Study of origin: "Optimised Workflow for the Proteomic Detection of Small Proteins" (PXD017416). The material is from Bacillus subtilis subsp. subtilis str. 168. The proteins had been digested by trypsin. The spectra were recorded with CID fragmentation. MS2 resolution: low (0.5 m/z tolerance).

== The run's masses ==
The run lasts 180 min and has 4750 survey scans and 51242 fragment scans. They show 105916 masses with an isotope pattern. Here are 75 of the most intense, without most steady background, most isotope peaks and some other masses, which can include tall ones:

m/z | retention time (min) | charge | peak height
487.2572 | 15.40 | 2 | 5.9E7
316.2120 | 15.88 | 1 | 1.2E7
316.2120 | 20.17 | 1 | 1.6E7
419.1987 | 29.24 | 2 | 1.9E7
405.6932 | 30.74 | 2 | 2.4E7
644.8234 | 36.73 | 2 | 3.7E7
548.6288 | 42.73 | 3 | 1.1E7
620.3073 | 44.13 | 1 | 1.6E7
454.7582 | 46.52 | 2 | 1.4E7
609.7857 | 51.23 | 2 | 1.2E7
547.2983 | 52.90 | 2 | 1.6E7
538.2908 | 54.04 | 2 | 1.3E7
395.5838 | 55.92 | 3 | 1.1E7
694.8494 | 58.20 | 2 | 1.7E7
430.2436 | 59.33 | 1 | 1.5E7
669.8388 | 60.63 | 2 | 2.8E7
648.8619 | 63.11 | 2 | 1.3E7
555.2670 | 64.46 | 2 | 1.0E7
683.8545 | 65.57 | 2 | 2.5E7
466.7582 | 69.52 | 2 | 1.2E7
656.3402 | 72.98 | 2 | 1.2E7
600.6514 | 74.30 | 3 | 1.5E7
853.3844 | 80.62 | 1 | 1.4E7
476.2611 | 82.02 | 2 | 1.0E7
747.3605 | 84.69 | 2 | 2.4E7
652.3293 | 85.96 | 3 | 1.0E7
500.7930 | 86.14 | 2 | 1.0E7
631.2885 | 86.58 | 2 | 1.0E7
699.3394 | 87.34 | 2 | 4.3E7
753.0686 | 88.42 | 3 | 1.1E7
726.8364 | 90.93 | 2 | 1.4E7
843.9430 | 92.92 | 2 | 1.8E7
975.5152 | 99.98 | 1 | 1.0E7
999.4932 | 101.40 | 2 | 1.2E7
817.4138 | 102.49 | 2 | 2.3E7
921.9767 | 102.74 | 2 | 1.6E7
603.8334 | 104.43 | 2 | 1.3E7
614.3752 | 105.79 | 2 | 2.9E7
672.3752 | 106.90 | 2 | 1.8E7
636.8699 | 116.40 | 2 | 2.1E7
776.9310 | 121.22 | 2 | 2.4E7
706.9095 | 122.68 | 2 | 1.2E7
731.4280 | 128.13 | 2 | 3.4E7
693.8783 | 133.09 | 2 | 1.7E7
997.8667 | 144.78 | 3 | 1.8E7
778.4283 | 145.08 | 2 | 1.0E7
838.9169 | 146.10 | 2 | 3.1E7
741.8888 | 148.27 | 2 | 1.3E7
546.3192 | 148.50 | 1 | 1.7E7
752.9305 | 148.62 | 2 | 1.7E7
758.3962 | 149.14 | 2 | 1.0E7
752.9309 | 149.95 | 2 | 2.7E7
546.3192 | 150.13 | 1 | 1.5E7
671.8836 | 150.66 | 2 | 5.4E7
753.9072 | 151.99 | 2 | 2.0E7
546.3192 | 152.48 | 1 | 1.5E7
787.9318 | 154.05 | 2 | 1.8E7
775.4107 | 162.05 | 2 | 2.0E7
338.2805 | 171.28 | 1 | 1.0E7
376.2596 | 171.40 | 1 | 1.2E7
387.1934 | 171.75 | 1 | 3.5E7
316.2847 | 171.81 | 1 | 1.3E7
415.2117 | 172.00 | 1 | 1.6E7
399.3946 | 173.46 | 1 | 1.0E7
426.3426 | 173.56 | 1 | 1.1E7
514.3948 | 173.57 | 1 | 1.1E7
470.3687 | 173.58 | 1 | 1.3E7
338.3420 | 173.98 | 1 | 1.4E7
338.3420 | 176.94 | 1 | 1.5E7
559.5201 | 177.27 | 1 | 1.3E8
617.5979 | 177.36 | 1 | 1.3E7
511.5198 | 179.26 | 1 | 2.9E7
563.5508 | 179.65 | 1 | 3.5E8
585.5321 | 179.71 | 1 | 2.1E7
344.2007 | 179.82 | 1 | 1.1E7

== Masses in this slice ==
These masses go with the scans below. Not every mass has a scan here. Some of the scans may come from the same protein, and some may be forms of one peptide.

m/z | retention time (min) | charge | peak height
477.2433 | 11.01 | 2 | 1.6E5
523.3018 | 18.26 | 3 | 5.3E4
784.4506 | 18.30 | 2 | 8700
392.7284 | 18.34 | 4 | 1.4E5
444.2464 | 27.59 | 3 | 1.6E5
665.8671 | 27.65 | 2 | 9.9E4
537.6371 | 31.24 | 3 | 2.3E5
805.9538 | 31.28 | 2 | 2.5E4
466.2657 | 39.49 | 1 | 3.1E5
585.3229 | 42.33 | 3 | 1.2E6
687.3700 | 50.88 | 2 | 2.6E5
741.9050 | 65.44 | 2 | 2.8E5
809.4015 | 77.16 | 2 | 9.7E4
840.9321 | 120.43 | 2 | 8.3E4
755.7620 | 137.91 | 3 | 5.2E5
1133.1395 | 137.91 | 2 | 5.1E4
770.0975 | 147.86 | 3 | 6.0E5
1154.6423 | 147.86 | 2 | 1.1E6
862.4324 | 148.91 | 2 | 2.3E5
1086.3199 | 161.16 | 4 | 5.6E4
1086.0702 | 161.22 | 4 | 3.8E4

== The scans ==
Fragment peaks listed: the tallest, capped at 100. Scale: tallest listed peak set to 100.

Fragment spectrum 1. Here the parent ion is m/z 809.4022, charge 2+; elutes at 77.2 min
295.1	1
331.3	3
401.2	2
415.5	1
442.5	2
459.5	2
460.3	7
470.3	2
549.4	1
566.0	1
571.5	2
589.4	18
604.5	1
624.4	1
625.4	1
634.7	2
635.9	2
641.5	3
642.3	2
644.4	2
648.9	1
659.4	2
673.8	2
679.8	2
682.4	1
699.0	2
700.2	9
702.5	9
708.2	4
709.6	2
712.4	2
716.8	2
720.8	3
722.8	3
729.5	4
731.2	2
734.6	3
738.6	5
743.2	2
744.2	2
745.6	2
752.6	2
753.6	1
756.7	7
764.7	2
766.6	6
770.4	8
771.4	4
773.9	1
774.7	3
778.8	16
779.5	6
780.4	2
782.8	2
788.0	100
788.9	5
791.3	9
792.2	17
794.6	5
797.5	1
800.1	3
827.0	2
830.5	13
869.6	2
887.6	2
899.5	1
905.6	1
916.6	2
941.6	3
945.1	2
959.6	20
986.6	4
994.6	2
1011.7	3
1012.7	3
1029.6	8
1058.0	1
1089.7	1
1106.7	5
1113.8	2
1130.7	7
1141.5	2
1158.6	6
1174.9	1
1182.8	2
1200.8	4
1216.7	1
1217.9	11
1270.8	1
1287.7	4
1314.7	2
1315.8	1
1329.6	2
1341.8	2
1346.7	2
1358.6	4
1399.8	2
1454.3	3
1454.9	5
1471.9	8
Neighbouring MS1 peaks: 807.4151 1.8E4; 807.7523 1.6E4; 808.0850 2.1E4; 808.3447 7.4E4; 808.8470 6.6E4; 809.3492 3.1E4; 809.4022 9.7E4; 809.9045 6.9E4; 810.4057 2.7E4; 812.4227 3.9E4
Peak annotations: 331.3 (y3 +ALK); 589.4 (y5 +EE); 702.5 (y6 +I); 830.5 (y7 +Q); 959.6 (y8 +E); 1130.7 (y9 +K(carb)); 1217.9 (y10 +S); 1346.7 (y11 +E); 738.6 (y12^2+ +E); 401.2 (b4); 916.6 (b8); 1029.6 (b9 +I); 1158.6 (b10 +E); 1287.7 (b11 +E); 1358.6 (b12 +A); 1471.9 (b13 +L); 941.6 (y8-H2O); 641.5 (b6-H2O); 770.4 (b7-H2O); 1011.7 (b9-H2O); 1012.7 (b9-NH3); 1141.5 (b10-NH3)
Best hit: AAEESK(carb)EQIEEALK (90%)

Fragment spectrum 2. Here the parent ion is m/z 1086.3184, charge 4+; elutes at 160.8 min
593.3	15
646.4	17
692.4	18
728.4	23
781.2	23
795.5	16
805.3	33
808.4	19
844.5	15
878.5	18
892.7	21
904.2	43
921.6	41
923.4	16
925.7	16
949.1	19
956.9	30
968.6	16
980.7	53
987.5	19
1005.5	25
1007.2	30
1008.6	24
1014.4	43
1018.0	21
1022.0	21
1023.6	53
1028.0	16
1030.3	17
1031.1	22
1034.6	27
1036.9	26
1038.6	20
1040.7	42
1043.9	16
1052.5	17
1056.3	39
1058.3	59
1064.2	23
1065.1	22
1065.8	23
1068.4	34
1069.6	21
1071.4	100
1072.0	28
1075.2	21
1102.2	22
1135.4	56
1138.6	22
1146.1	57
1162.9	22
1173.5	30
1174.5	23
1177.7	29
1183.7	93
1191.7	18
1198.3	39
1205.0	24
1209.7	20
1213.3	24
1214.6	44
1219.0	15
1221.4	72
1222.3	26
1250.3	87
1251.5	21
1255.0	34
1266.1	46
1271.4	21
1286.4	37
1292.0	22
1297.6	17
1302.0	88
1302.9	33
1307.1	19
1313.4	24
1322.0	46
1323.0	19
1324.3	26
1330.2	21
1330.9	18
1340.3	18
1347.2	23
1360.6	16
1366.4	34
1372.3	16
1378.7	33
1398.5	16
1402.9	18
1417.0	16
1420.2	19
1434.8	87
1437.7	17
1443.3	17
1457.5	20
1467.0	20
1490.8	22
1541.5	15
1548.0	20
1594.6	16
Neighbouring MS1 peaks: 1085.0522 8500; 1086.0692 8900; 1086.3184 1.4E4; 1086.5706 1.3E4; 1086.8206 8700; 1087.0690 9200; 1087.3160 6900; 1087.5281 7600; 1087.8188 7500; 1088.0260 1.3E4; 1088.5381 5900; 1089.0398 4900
Peak annotations: 921.6 (y8); 1034.6 (y9 +I); 1302.0 (y12 +PGL); 1402.9 (y13 +T); 1036.9 (y20^2+); 1541.5 (y29^2+); 1322.0 (b24^2+); 1378.7 (b25^2+ +L); 1434.8 (b26^2+ +I); 980.7 (b27^3+ +A); 1014.4 (b28^3+ +T); 1366.4 (b38^3+); 1302.9 (y12 M+1)
Best hit: NTPMLEAFREADNVLRQGVQGISDLIATPGLINLDFADVK picked at isotope +1 (55%); or NTPMLEAFREADN(deam)VLRQGVQGISDLIATPGLINLDFADVK (10%); or N(deam)TPMLEAFREADNVLRQGVQGISDLIATPGLINLDFADVK (5%); or none of these (30%)

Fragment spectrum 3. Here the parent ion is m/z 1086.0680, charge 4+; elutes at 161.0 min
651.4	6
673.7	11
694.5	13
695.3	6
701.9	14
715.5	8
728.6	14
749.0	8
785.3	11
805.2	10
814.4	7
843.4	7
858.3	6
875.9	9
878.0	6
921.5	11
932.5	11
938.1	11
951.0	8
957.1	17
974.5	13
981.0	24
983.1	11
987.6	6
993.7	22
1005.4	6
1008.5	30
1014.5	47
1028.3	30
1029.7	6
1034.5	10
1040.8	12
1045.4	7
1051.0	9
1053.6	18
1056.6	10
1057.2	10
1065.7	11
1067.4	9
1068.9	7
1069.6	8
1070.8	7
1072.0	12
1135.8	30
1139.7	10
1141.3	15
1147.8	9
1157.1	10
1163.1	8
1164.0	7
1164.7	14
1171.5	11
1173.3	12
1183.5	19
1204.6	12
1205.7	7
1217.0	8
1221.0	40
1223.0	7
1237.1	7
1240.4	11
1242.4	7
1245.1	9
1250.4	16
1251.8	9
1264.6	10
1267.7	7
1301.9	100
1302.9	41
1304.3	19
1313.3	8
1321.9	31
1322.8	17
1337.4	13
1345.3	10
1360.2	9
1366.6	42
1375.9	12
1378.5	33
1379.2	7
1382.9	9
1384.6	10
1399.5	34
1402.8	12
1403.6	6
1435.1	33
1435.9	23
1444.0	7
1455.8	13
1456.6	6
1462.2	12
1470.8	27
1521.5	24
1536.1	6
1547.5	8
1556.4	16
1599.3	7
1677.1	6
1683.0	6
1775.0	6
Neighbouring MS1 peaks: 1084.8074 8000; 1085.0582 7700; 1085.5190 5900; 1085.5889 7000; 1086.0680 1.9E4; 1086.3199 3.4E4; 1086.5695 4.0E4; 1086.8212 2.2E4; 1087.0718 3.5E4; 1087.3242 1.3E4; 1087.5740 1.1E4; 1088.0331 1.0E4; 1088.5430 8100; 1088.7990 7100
Peak annotations: 694.5 (y6); 921.5 (y8 +NL); 1034.5 (y9 +I); 1147.8 (y10 +L); 1204.6 (y11 +G); 1301.9 (y12 +P); 651.4 (y12^2+); 1402.8 (y13 +T); 701.9 (y13^2+); 993.7 (b17^2+); 1135.8 (b20^2+ +GVQ); 1221.0 (b22^2+ +GI); 1264.6 (b23^2+ +S); 1321.9 (b24^2+ +D); 1378.5 (b25^2+ +L); 1435.1 (b26^2+ +I); 957.1 (b26^3+); 1014.5 (b28^3+ +AT); 1304.3 (b36^3+); 1399.5 (b39^3+ +ADV); 1455.8 (y14-H2O); 1683.0 (y16-NH3); 1171.5 (b10-H2O); 1205.7 (y11 M+1); 1302.9 (y12 M+1); 1403.6 (y13 M+1)
Best hit: NTPMLEAFREADNVLRQGVQGISDLIATPGLINLDFADVK (99%)

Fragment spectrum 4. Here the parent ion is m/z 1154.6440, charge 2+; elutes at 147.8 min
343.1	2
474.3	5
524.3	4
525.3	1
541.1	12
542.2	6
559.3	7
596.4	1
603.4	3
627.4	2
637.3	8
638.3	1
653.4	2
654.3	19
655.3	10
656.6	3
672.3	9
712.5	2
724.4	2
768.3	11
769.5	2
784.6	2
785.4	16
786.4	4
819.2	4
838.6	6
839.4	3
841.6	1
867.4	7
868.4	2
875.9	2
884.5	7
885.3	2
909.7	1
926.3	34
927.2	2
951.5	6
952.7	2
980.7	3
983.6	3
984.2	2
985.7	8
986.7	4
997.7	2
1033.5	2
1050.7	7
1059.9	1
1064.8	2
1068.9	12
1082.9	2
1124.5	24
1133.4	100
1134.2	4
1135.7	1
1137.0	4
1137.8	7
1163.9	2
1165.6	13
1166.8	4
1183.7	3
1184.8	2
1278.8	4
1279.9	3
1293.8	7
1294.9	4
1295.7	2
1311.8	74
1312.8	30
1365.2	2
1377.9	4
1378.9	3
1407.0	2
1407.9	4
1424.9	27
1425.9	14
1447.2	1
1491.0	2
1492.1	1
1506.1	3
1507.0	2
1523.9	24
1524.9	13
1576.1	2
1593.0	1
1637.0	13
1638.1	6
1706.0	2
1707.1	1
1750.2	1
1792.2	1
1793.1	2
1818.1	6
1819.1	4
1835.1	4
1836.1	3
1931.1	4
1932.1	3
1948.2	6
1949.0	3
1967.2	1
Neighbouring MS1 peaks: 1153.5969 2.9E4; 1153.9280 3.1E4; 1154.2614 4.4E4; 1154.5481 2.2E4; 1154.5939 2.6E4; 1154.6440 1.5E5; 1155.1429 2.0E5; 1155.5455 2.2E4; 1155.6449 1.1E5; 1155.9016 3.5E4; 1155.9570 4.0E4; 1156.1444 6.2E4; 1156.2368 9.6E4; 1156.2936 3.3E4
Peak annotations: 474.3 (y4); 603.4 (y5 +E); 985.7 (y8 +RIL); 1311.8 (y11 +PND); 656.6 (y11^2+); 1424.9 (y12 +I); 1523.9 (y13 +V); 1637.0 (y14 +I); 819.2 (y14^2+); 926.3 (y16^2+ +TL); 983.6 (y17^2+ +D); 1068.9 (y19^2+ +AV); 343.1 (b3 +(carb)-EAV); 559.3 (b5 +DT); 672.3 (b6 +L); 785.4 (b7 +I); 884.5 (b8 +V); 1706.0 (b15); 1835.1 (b16 +E); 1293.8 (y11-H2O); 1407.9 (y12-NH3); 541.1 (b5-H2O); 654.3 (b6-H2O); 1818.1 (b16-NH3); 1931.1 (b17-NH3); 655.3 (b6-H2O M+1); 786.4 (b7 M+1); 885.3 (b8 M+1); 986.7 (y8 M+1); 1294.9 (y11-H2O M+1); 1312.8 (y11 M+1); 1425.9 (y12 M+1); 1524.9 (y13 M+1); 1638.1 (y14 M+1); 1707.1 (b15 M+1); 1819.1 (b16-NH3 M+1); 1836.1 (b16 M+1); 1932.1 (b17-NH3 M+1)
Best hit: (carb)-EAVDTLIVIPNDRILEIVDK (90%)

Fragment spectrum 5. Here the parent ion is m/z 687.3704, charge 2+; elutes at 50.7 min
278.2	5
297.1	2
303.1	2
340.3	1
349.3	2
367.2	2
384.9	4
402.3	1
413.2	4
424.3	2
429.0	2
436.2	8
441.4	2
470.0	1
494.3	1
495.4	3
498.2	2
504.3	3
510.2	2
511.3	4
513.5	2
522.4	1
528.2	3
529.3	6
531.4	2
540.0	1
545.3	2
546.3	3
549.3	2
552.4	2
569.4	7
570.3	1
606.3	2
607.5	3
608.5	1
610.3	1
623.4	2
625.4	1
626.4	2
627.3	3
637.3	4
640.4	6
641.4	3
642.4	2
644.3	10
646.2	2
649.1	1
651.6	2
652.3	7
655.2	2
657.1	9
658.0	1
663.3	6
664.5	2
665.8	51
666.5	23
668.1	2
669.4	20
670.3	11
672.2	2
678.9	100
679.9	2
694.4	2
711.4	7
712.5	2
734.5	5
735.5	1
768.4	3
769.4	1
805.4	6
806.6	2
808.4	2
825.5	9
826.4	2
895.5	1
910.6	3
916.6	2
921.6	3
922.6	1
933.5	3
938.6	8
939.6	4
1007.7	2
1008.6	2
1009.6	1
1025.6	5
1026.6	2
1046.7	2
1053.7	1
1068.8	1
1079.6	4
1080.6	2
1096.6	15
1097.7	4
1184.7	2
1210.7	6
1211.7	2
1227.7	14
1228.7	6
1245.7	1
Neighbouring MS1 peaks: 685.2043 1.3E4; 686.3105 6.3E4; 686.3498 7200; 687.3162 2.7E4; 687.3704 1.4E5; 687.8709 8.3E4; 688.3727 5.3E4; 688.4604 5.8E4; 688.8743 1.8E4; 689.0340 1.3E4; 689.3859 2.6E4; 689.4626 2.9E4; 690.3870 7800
Peak annotations: 278.2 (y2 +MK); 349.3 (y3 +A); 436.2 (y4 +S); 663.3 (y7 +GGI); 734.5 (y8 +A); 805.4 (y9 +A); 933.5 (y10 +Q); 1046.7 (y11 +L); 569.4 (b4); 640.4 (b5 +A); 711.4 (b6 +A); 768.4 (b7 +G); 825.5 (b8 +G); 938.6 (b9 +I); 1025.6 (b10 +S); 1096.6 (b11 +A); 1227.7 (b12 +M); 623.4 (b5-NH3); 808.4 (b8-NH3); 921.6 (b9-NH3); 1008.6 (b10-NH3); 1079.6 (b11-NH3); 1210.7 (b12-NH3); 570.3 (b4 M+1); 641.4 (b5 M+1); 712.5 (b6 M+1); 735.5 (y8 M+1); 769.4 (b7 M+1); 806.6 (y9 M+1); 826.4 (b8 M+1); 922.6 (b9-NH3 M+1); 939.6 (b9 M+1); 1009.6 (b10-NH3 M+1); 1026.6 (b10 M+1); 1080.6 (b11-NH3 M+1); 1097.7 (b11 M+1); 1211.7 (b12-NH3 M+1); 1228.7 (b12 M+1)
Best hit: (carb)-RQLQAAGGISAMK (85%); or none of these (15%)

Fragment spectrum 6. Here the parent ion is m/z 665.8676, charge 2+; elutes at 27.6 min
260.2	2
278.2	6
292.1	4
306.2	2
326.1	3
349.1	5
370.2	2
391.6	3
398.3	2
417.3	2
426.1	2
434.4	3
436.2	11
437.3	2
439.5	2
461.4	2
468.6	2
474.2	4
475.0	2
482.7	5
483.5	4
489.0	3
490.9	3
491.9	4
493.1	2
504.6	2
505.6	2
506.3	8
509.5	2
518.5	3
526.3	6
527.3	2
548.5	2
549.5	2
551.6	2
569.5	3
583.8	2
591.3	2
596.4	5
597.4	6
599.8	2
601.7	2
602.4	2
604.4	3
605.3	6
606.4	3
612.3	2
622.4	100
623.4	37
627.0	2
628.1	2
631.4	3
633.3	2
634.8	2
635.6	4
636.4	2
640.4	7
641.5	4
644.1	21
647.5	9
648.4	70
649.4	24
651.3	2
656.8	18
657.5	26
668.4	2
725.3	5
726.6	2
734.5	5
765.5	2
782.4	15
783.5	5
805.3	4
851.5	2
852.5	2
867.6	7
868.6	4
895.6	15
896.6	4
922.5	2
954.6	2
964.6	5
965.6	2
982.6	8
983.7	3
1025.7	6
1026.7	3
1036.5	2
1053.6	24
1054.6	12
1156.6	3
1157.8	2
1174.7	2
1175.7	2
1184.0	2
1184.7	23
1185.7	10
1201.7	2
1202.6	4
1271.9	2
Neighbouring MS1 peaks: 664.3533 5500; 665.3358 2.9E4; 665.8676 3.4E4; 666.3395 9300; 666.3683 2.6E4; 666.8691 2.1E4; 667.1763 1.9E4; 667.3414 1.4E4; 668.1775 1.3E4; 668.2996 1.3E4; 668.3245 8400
Against scan 5, the neutral mass is about 43.01 Da lighter. The peaks in common include that scan's y2, y3, y4 and y8. Shifted by that mass: that scan's b4 to 526.3, b5 to 597.4, b6 to 668.4, b8 to 782.4, b9 to 895.6.
Peak annotations: 278.2 (y2 +MK); 349.1 (y3 +A); 436.2 (y4 +S); 734.5 (y8); 526.3 (b4); 597.4 (b5 +A); 668.4 (b6 +A); 782.4 (b8 +GG); 895.6 (b9 +I); 982.6 (b10 +S); 1053.6 (b11 +A); 1184.7 (b12 +M); 509.5 (b4-NH3); 765.5 (b8-NH3); 964.6 (b10-H2O); 1036.5 (b11-NH3); 640.4 (a6); 656.8 (precursor-H2O^2+); 437.3 (y4 M+1); 527.3 (b4 M+1); 783.5 (b8 M+1); 896.6 (b9 M+1); 983.7 (b10 M+1); 1054.6 (b11 M+1); 1185.7 (b12 M+1)
Best hit: RQLQAAGGISAMK (99%)

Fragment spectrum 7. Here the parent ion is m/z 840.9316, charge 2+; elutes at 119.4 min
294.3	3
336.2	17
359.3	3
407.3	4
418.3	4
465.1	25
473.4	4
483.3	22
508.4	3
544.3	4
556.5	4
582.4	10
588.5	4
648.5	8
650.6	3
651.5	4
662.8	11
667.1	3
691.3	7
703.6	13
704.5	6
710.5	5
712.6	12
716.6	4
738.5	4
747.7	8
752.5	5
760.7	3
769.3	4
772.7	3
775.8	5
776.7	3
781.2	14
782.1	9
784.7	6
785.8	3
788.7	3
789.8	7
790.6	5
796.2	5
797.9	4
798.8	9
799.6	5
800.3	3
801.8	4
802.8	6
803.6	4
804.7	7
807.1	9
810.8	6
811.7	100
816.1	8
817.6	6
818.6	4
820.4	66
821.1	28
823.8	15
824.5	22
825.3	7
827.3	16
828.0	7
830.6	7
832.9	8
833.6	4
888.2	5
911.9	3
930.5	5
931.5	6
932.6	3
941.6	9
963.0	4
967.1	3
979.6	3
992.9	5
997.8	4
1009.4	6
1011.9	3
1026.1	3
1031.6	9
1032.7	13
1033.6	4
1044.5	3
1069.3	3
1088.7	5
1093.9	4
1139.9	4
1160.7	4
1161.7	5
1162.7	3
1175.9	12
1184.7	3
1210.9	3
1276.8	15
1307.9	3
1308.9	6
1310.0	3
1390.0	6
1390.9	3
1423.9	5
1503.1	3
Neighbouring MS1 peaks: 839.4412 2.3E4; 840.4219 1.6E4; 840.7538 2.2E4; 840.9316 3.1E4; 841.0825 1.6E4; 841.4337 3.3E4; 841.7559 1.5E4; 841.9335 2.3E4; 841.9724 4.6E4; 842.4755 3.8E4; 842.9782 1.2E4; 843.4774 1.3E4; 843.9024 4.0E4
Peak annotations: 418.3 (y4); 588.5 (y6 +GL); 703.6 (y7 +D); 930.5 (y9 +NI); 1031.6 (y10 +T); 1160.7 (y11 +E); 832.9 (precursor-NH3^2+); 704.5 (y7 M+1)
Best hit: MLEFETNIDGLASIK (90%)

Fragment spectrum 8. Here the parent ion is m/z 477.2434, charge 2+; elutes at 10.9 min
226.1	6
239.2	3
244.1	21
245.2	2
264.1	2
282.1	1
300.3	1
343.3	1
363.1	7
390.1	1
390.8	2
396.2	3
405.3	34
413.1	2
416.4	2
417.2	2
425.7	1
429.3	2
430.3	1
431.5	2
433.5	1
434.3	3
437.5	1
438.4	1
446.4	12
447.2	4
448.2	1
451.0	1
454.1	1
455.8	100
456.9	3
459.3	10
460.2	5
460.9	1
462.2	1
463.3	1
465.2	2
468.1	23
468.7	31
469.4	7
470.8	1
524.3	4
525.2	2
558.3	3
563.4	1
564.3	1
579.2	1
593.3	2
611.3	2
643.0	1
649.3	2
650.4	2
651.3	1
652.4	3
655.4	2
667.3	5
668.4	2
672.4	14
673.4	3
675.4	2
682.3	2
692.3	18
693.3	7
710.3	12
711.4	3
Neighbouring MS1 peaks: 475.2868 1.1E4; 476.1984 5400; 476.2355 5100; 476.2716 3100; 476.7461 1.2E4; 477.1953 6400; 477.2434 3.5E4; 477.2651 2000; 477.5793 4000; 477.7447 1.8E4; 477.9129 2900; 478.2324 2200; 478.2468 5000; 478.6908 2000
Peak annotations: 244.1 (y2 +PK); 558.3 (y5 +QSV); 672.4 (y6 +N); 405.3 (y7^2+ +H); 396.2 (b3 +(carb)-THN); 524.3 (b4 +Q); 611.3 (b5 +S); 710.3 (b6 +V); 226.1 (y2-H2O); 655.4 (y6-NH3); 264.1 (b2-H2O); 692.3 (b6-H2O); 468.7 (precursor-H2O^2+); 525.2 (b4 M+1); 673.4 (y6 M+1); 711.4 (b6 M+1)
Best hit: (carb)-THNQSVPK (85%); or none of these (15%)

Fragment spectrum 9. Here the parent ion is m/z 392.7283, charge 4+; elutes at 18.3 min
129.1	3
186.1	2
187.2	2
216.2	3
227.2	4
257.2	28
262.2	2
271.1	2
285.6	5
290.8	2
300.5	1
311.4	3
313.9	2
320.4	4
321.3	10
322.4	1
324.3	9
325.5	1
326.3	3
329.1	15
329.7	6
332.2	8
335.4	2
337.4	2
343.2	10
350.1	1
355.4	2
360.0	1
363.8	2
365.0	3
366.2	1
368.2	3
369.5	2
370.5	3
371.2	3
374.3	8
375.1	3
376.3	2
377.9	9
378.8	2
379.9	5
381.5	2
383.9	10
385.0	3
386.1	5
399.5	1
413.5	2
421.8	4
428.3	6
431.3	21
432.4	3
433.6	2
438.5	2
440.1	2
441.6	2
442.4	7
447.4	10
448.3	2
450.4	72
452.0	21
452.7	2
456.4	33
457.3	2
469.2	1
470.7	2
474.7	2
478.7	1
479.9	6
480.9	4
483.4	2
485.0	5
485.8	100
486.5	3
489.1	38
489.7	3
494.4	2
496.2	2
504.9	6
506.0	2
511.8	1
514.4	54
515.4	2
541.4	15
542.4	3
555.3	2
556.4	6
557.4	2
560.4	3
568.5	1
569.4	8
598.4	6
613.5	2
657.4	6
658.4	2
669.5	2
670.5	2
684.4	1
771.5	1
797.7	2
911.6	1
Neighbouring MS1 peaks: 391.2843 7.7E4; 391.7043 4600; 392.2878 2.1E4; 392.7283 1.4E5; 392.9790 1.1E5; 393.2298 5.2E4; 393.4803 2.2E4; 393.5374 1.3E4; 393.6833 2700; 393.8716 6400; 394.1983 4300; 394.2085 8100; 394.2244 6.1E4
Peak annotations: 332.2 (y3 +GKK); 431.3 (y4 +V); 560.4 (y5 +E); 657.4 (y6 +P); 329.1 (y6^2+); 421.8 (y8^2+ +AN); 450.4 (y9^2+ +G); 485.8 (y10^2+ +A); 324.3 (y10^3+); 514.4 (y11^2+ +G); 452.0 (y14^3+ +RGL); 371.2 (b3 +LTR); 428.3 (b4 +G); 541.4 (b5 +L); 598.4 (b6 +G); 456.4 (b10^2+); 504.9 (b11^2+ +P); 569.4 (b12^2+ +E); 129.1 (y1-H2O); 257.2 (y2-H2O); 447.4 (b10-H2O^2+); 343.2 (a3); 432.4 (y4 M+1); 658.4 (y6 M+1)
Best hit: LTRGLGAGANPEVGKK (99%)

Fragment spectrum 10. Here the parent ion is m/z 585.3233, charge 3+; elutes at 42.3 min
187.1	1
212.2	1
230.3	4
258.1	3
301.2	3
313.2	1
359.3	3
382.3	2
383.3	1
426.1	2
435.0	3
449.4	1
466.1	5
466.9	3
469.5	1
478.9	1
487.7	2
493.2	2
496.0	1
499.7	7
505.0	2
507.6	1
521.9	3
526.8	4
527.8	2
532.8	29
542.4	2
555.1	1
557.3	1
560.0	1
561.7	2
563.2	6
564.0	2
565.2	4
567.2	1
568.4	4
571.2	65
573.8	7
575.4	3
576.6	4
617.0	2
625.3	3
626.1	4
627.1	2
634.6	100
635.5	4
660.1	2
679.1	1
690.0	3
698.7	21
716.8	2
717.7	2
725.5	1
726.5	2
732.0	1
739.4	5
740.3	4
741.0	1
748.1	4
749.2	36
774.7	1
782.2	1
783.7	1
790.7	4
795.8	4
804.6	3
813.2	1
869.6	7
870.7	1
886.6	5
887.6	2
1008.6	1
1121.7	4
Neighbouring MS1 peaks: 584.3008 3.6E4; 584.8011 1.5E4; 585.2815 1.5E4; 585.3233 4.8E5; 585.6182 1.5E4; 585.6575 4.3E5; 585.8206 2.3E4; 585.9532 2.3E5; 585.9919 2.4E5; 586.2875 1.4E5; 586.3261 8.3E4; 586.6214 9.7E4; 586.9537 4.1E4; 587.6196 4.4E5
Peak annotations: 886.6 (y8); 521.9 (y9^2+ +R); 634.6 (y11^2+ +PQ); 698.7 (y12^2+ +K); 749.2 (y13^2+ +T); 532.8 (y14^3+ +V); 258.1 (b2 +(carb)-DV); 359.3 (b3 +T); 748.1 (b13^2+); 804.6 (b14^2+ +I); 571.2 (y5-H2O); 887.6 (y8 M+1)
Best hit: (carb)-DVTKPQRPSLNQSIK (75%); or none of these (25%)

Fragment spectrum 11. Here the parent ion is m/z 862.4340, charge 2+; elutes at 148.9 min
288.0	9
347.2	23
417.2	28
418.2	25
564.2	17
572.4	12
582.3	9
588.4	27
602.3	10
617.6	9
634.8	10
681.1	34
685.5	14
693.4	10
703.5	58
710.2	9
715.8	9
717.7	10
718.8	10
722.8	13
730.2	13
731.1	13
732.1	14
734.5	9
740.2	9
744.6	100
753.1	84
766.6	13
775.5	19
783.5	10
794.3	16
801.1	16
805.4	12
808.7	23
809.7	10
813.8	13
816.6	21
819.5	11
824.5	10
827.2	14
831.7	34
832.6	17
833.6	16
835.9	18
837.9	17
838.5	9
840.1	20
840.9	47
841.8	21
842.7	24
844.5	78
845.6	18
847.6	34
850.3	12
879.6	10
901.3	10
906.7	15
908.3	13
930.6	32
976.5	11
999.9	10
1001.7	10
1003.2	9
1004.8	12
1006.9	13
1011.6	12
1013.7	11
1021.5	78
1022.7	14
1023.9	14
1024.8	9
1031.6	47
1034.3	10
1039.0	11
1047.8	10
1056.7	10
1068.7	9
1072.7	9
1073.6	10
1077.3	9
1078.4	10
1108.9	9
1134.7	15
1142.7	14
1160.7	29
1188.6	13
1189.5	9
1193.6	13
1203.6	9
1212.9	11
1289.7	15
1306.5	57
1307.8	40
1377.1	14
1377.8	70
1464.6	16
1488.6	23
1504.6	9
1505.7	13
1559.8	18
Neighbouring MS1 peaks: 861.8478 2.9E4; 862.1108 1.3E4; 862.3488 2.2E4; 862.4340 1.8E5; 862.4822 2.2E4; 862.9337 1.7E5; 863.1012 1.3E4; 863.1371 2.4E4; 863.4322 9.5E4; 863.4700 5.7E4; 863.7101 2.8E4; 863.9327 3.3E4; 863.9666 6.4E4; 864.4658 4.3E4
Against scan 7, this peptide measures about 43.00 Da heavier. Shared peaks include that scan's y6, y7, y9, y10 and y11.
Peak annotations: 347.2 (y3 +SIK); 588.4 (y6 +GLA); 703.5 (y7 +D); 816.6 (y8 +I); 930.6 (y9 +N); 1031.6 (y10 +T); 1160.7 (y11 +E); 1307.8 (y12 +F); 775.5 (y14^2+ +LE); 417.2 (b3 +(carb)-MLE); 564.2 (b4 +F); 693.4 (b5 +E); 794.3 (b6 +T); 1021.5 (b8 +NI); 1193.6 (b10 +DG); 1306.5 (b11 +L); 1377.8 (b12 +A); 1559.8 (b14-H2O); 1289.7 (y12-H2O or b11-NH3)
Best hit: (carb)-MLEFETNIDGLASIK (90%)

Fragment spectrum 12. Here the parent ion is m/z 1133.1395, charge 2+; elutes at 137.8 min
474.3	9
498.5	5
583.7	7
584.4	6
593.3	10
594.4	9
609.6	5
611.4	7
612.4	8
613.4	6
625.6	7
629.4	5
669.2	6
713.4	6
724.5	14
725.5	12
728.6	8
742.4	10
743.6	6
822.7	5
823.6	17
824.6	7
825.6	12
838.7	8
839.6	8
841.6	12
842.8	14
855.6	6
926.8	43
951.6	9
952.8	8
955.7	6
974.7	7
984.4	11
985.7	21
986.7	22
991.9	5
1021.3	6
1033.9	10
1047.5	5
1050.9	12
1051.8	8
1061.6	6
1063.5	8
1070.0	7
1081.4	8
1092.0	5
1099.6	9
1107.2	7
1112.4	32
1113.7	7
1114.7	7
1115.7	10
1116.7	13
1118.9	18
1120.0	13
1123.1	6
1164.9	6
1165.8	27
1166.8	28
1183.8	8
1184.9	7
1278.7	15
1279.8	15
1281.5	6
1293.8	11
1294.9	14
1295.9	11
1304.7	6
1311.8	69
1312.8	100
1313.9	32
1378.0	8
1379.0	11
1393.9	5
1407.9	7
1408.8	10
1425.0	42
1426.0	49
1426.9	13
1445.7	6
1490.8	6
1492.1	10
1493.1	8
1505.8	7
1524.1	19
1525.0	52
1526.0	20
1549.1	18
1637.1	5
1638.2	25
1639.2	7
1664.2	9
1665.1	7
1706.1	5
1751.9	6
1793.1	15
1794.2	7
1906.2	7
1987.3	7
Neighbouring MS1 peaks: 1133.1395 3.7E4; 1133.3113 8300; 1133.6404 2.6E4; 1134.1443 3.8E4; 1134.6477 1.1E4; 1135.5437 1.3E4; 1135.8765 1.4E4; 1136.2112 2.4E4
Compared with scan 4, the neutral mass is about 43.01 Da lighter. Shared peaks include scan 4's y4, y8, y11, y12 and y14. Shifted by that mass: scan 4's b6 to 629.4, b7 to 742.4, b8 to 841.6.
Peak annotations: 474.3 (y4); 985.7 (y8); 1311.8 (y11 +PND); 1425.0 (y12 +I); 1637.1 (y14 +IV); 629.4 (b6); 742.4 (b7 +I); 841.6 (b8 +V); 1165.8 (b11 +IPN); 1293.8 (y11-H2O); 1407.9 (y12-NH3); 498.5 (b5-H2O); 611.4 (b6-H2O); 612.4 (b6-NH3); 724.5 (b7-H2O); 823.6 (b8-H2O); 1987.3 (b18-NH3); 824.6 (b8-H2O M+1)
Best hit: EAVDTLIVIPNDRILEIVDK (90%)

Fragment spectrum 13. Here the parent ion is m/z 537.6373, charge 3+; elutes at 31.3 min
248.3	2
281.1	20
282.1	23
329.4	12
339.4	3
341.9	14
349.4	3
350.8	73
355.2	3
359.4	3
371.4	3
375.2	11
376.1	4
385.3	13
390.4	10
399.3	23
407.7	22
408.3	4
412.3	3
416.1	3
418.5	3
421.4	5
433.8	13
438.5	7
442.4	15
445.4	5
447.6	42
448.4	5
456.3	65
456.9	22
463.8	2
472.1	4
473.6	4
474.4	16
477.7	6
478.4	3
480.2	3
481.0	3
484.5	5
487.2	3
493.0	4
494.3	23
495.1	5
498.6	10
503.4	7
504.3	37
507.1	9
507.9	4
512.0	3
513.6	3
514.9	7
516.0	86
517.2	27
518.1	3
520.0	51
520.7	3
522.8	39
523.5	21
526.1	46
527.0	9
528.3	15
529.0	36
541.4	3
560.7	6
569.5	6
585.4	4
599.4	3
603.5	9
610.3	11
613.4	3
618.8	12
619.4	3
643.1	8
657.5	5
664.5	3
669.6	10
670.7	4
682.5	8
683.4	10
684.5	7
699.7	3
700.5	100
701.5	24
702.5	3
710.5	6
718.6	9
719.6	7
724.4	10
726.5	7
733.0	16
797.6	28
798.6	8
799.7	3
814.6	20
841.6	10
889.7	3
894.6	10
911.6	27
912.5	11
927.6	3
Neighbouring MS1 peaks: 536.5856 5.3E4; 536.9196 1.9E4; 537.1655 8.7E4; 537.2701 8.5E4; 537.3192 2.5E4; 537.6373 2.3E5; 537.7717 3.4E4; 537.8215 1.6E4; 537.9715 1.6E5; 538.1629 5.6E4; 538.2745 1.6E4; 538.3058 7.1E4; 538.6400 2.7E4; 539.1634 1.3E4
Compared with scan 9, the neutral mass is about 43.01 Da heavier. The peaks in common include scan 9's b3, b5 and b10^2+. Shifted by that mass, divided by the ion's charge: that scan's y3 to 375.2, y4 to 474.4, y5 to 603.5, y6 to 700.5, y6^2+ to 350.8.
Peak annotations: 375.2 (y3 +GK(carb)K); 474.4 (y4 +V); 603.5 (y5 +E); 700.5 (y6 +P); 350.8 (y6^2+); 814.6 (y7 +N); 371.4 (b3 +LTR); 541.4 (b5 +GL); 669.6 (b7 +GA); 726.5 (b8 +G); 797.6 (b9 +A); 399.3 (b9^2+); 911.6 (b10 +N); 456.3 (b10^2+); 733.0 (b15^2+); 585.4 (y5-H2O); 682.5 (y6-H2O); 683.4 (y6-NH3); 523.5 (b5-H2O); 390.4 (b9-H2O^2+); 447.6 (b10-H2O^2+); 670.7 (b7 M+1); 701.5 (y6 M+1); 798.6 (b9 M+1); 912.5 (b10 M+1)
Best hit: LTRGLGAGANPEVGK(carb)K (90%)

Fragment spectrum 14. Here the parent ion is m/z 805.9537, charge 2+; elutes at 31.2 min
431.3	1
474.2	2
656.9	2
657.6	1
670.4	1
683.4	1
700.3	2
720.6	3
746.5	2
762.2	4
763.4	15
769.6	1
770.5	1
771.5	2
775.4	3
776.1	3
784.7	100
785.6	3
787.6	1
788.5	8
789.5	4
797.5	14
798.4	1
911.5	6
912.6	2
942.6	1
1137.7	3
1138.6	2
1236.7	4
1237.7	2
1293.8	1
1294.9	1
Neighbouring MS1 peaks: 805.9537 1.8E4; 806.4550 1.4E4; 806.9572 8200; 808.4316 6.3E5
Peak annotations: 700.3 (y6); 911.5 (b10); 1137.7 (b12 +PE); 1236.7 (b13 +V); 912.6 (b10 M+1); 1138.6 (b12 M+1); 1237.7 (b13 M+1)
Best hit: LTRGLGAGANPEVGK(carb)K (35%); or LTRGLGAGANPEVGKK(carb) (5%); or none of these (60%)

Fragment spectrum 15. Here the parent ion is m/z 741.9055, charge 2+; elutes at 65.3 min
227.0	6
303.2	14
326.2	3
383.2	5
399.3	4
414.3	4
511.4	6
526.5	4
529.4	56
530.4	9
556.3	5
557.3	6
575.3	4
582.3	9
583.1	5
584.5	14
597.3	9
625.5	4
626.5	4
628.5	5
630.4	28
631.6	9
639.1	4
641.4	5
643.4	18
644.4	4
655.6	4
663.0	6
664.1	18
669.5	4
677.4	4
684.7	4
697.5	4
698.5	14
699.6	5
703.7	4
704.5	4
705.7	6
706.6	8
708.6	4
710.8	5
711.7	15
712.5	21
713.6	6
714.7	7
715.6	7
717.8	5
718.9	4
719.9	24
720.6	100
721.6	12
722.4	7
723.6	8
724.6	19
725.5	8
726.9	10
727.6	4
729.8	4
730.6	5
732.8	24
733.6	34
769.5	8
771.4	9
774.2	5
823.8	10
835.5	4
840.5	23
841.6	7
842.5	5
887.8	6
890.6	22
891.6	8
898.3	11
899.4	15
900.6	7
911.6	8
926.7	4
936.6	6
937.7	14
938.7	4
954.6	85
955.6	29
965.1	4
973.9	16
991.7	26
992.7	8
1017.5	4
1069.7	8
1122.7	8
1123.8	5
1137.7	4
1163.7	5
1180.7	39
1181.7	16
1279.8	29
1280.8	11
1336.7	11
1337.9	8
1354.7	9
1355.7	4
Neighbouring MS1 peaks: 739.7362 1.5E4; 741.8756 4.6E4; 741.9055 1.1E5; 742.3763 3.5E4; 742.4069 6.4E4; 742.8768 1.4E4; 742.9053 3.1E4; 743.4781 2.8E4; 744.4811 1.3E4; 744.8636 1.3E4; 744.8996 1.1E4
Peak annotations: 303.2 (y3 +VGK); 529.4 (y5 +PE); 643.4 (y6 +N); 771.4 (y8 +GA); 1069.7 (y12); 664.1 (y14^2+ +TR); 584.5 (b5); 641.4 (b6 +G); 712.5 (b7 +A); 769.5 (b8 +G); 840.5 (b9 +A); 954.6 (b10 +N); 1180.7 (b12 +PE); 1279.8 (b13 +V); 1336.7 (b14 +G); 511.4 (y5-H2O); 697.5 (y7-NH3); 936.6 (b10-H2O); 1163.7 (b12-NH3); 732.8 (precursor-H2O^2+); 530.4 (y5 M+1); 644.4 (y6 M+1); 713.6 (b7 M+1); 841.6 (b9 M+1); 955.6 (b10 M+1); 1181.7 (b12 M+1); 1280.8 (b13 M+1); 1337.9 (b14 M+1)
Best hit: (carb)-LTRGLGAGANPEVGK (85%); or none of these (15%)

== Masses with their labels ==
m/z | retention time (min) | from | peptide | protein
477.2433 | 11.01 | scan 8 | (carb)-THNQSVPK | ftsZ
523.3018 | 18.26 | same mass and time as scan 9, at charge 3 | LTRGLGAGANPEVGKK | ftsZ
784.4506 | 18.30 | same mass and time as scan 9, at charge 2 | LTRGLGAGANPEVGKK | ftsZ
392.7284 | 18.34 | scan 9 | LTRGLGAGANPEVGKK | ftsZ
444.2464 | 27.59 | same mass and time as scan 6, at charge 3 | RQLQAAGGISAMK | ftsZ
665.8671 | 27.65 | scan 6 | RQLQAAGGISAMK | ftsZ
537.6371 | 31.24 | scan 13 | LTRGLGAGANPEVGK(carb)K | ftsZ
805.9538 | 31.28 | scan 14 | LTRGLGAGANPEVGK(carb)K (only a guess) | ftsZ, if the peptide is right
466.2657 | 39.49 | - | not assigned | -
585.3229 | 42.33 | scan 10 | (carb)-DVTKPQRPSLNQSIK (uncertain) | ftsZ, if the peptide is right
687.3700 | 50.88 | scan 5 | (carb)-RQLQAAGGISAMK | ftsZ
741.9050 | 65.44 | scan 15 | (carb)-LTRGLGAGANPEVGK | ftsZ
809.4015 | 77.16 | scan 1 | AAEESK(carb)EQIEEALK | ftsZ
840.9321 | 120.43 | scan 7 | MLEFETNIDGLASIK | ftsZ
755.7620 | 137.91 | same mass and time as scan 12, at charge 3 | EAVDTLIVIPNDRILEIVDK | ftsZ
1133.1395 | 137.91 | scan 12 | EAVDTLIVIPNDRILEIVDK | ftsZ
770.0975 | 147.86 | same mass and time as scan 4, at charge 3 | (carb)-EAVDTLIVIPNDRILEIVDK | ftsZ
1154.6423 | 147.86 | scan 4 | (carb)-EAVDTLIVIPNDRILEIVDK | ftsZ
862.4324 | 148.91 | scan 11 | (carb)-MLEFETNIDGLASIK | ftsZ
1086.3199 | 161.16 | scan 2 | NTPMLEAFREADNVLRQGVQGISDLIATPGLINLDFADVK picked at isotope +1 (uncertain) | ftsZ, if the peptide is right
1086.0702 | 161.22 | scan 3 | NTPMLEAFREADNVLRQGVQGISDLIATPGLINLDFADVK | ftsZ

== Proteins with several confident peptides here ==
- Scans 1, 3, 4, 5, 6, 7, 8, 9, 11, 12, 13 and 15: 8 peptides of Cell division protein FtsZ (ftsZ, P17865). These scans cover residues 1-15, 65-94, 143-215 and 336-343 of its 382 residues. Scans 2, 10 and 14 may belong here too.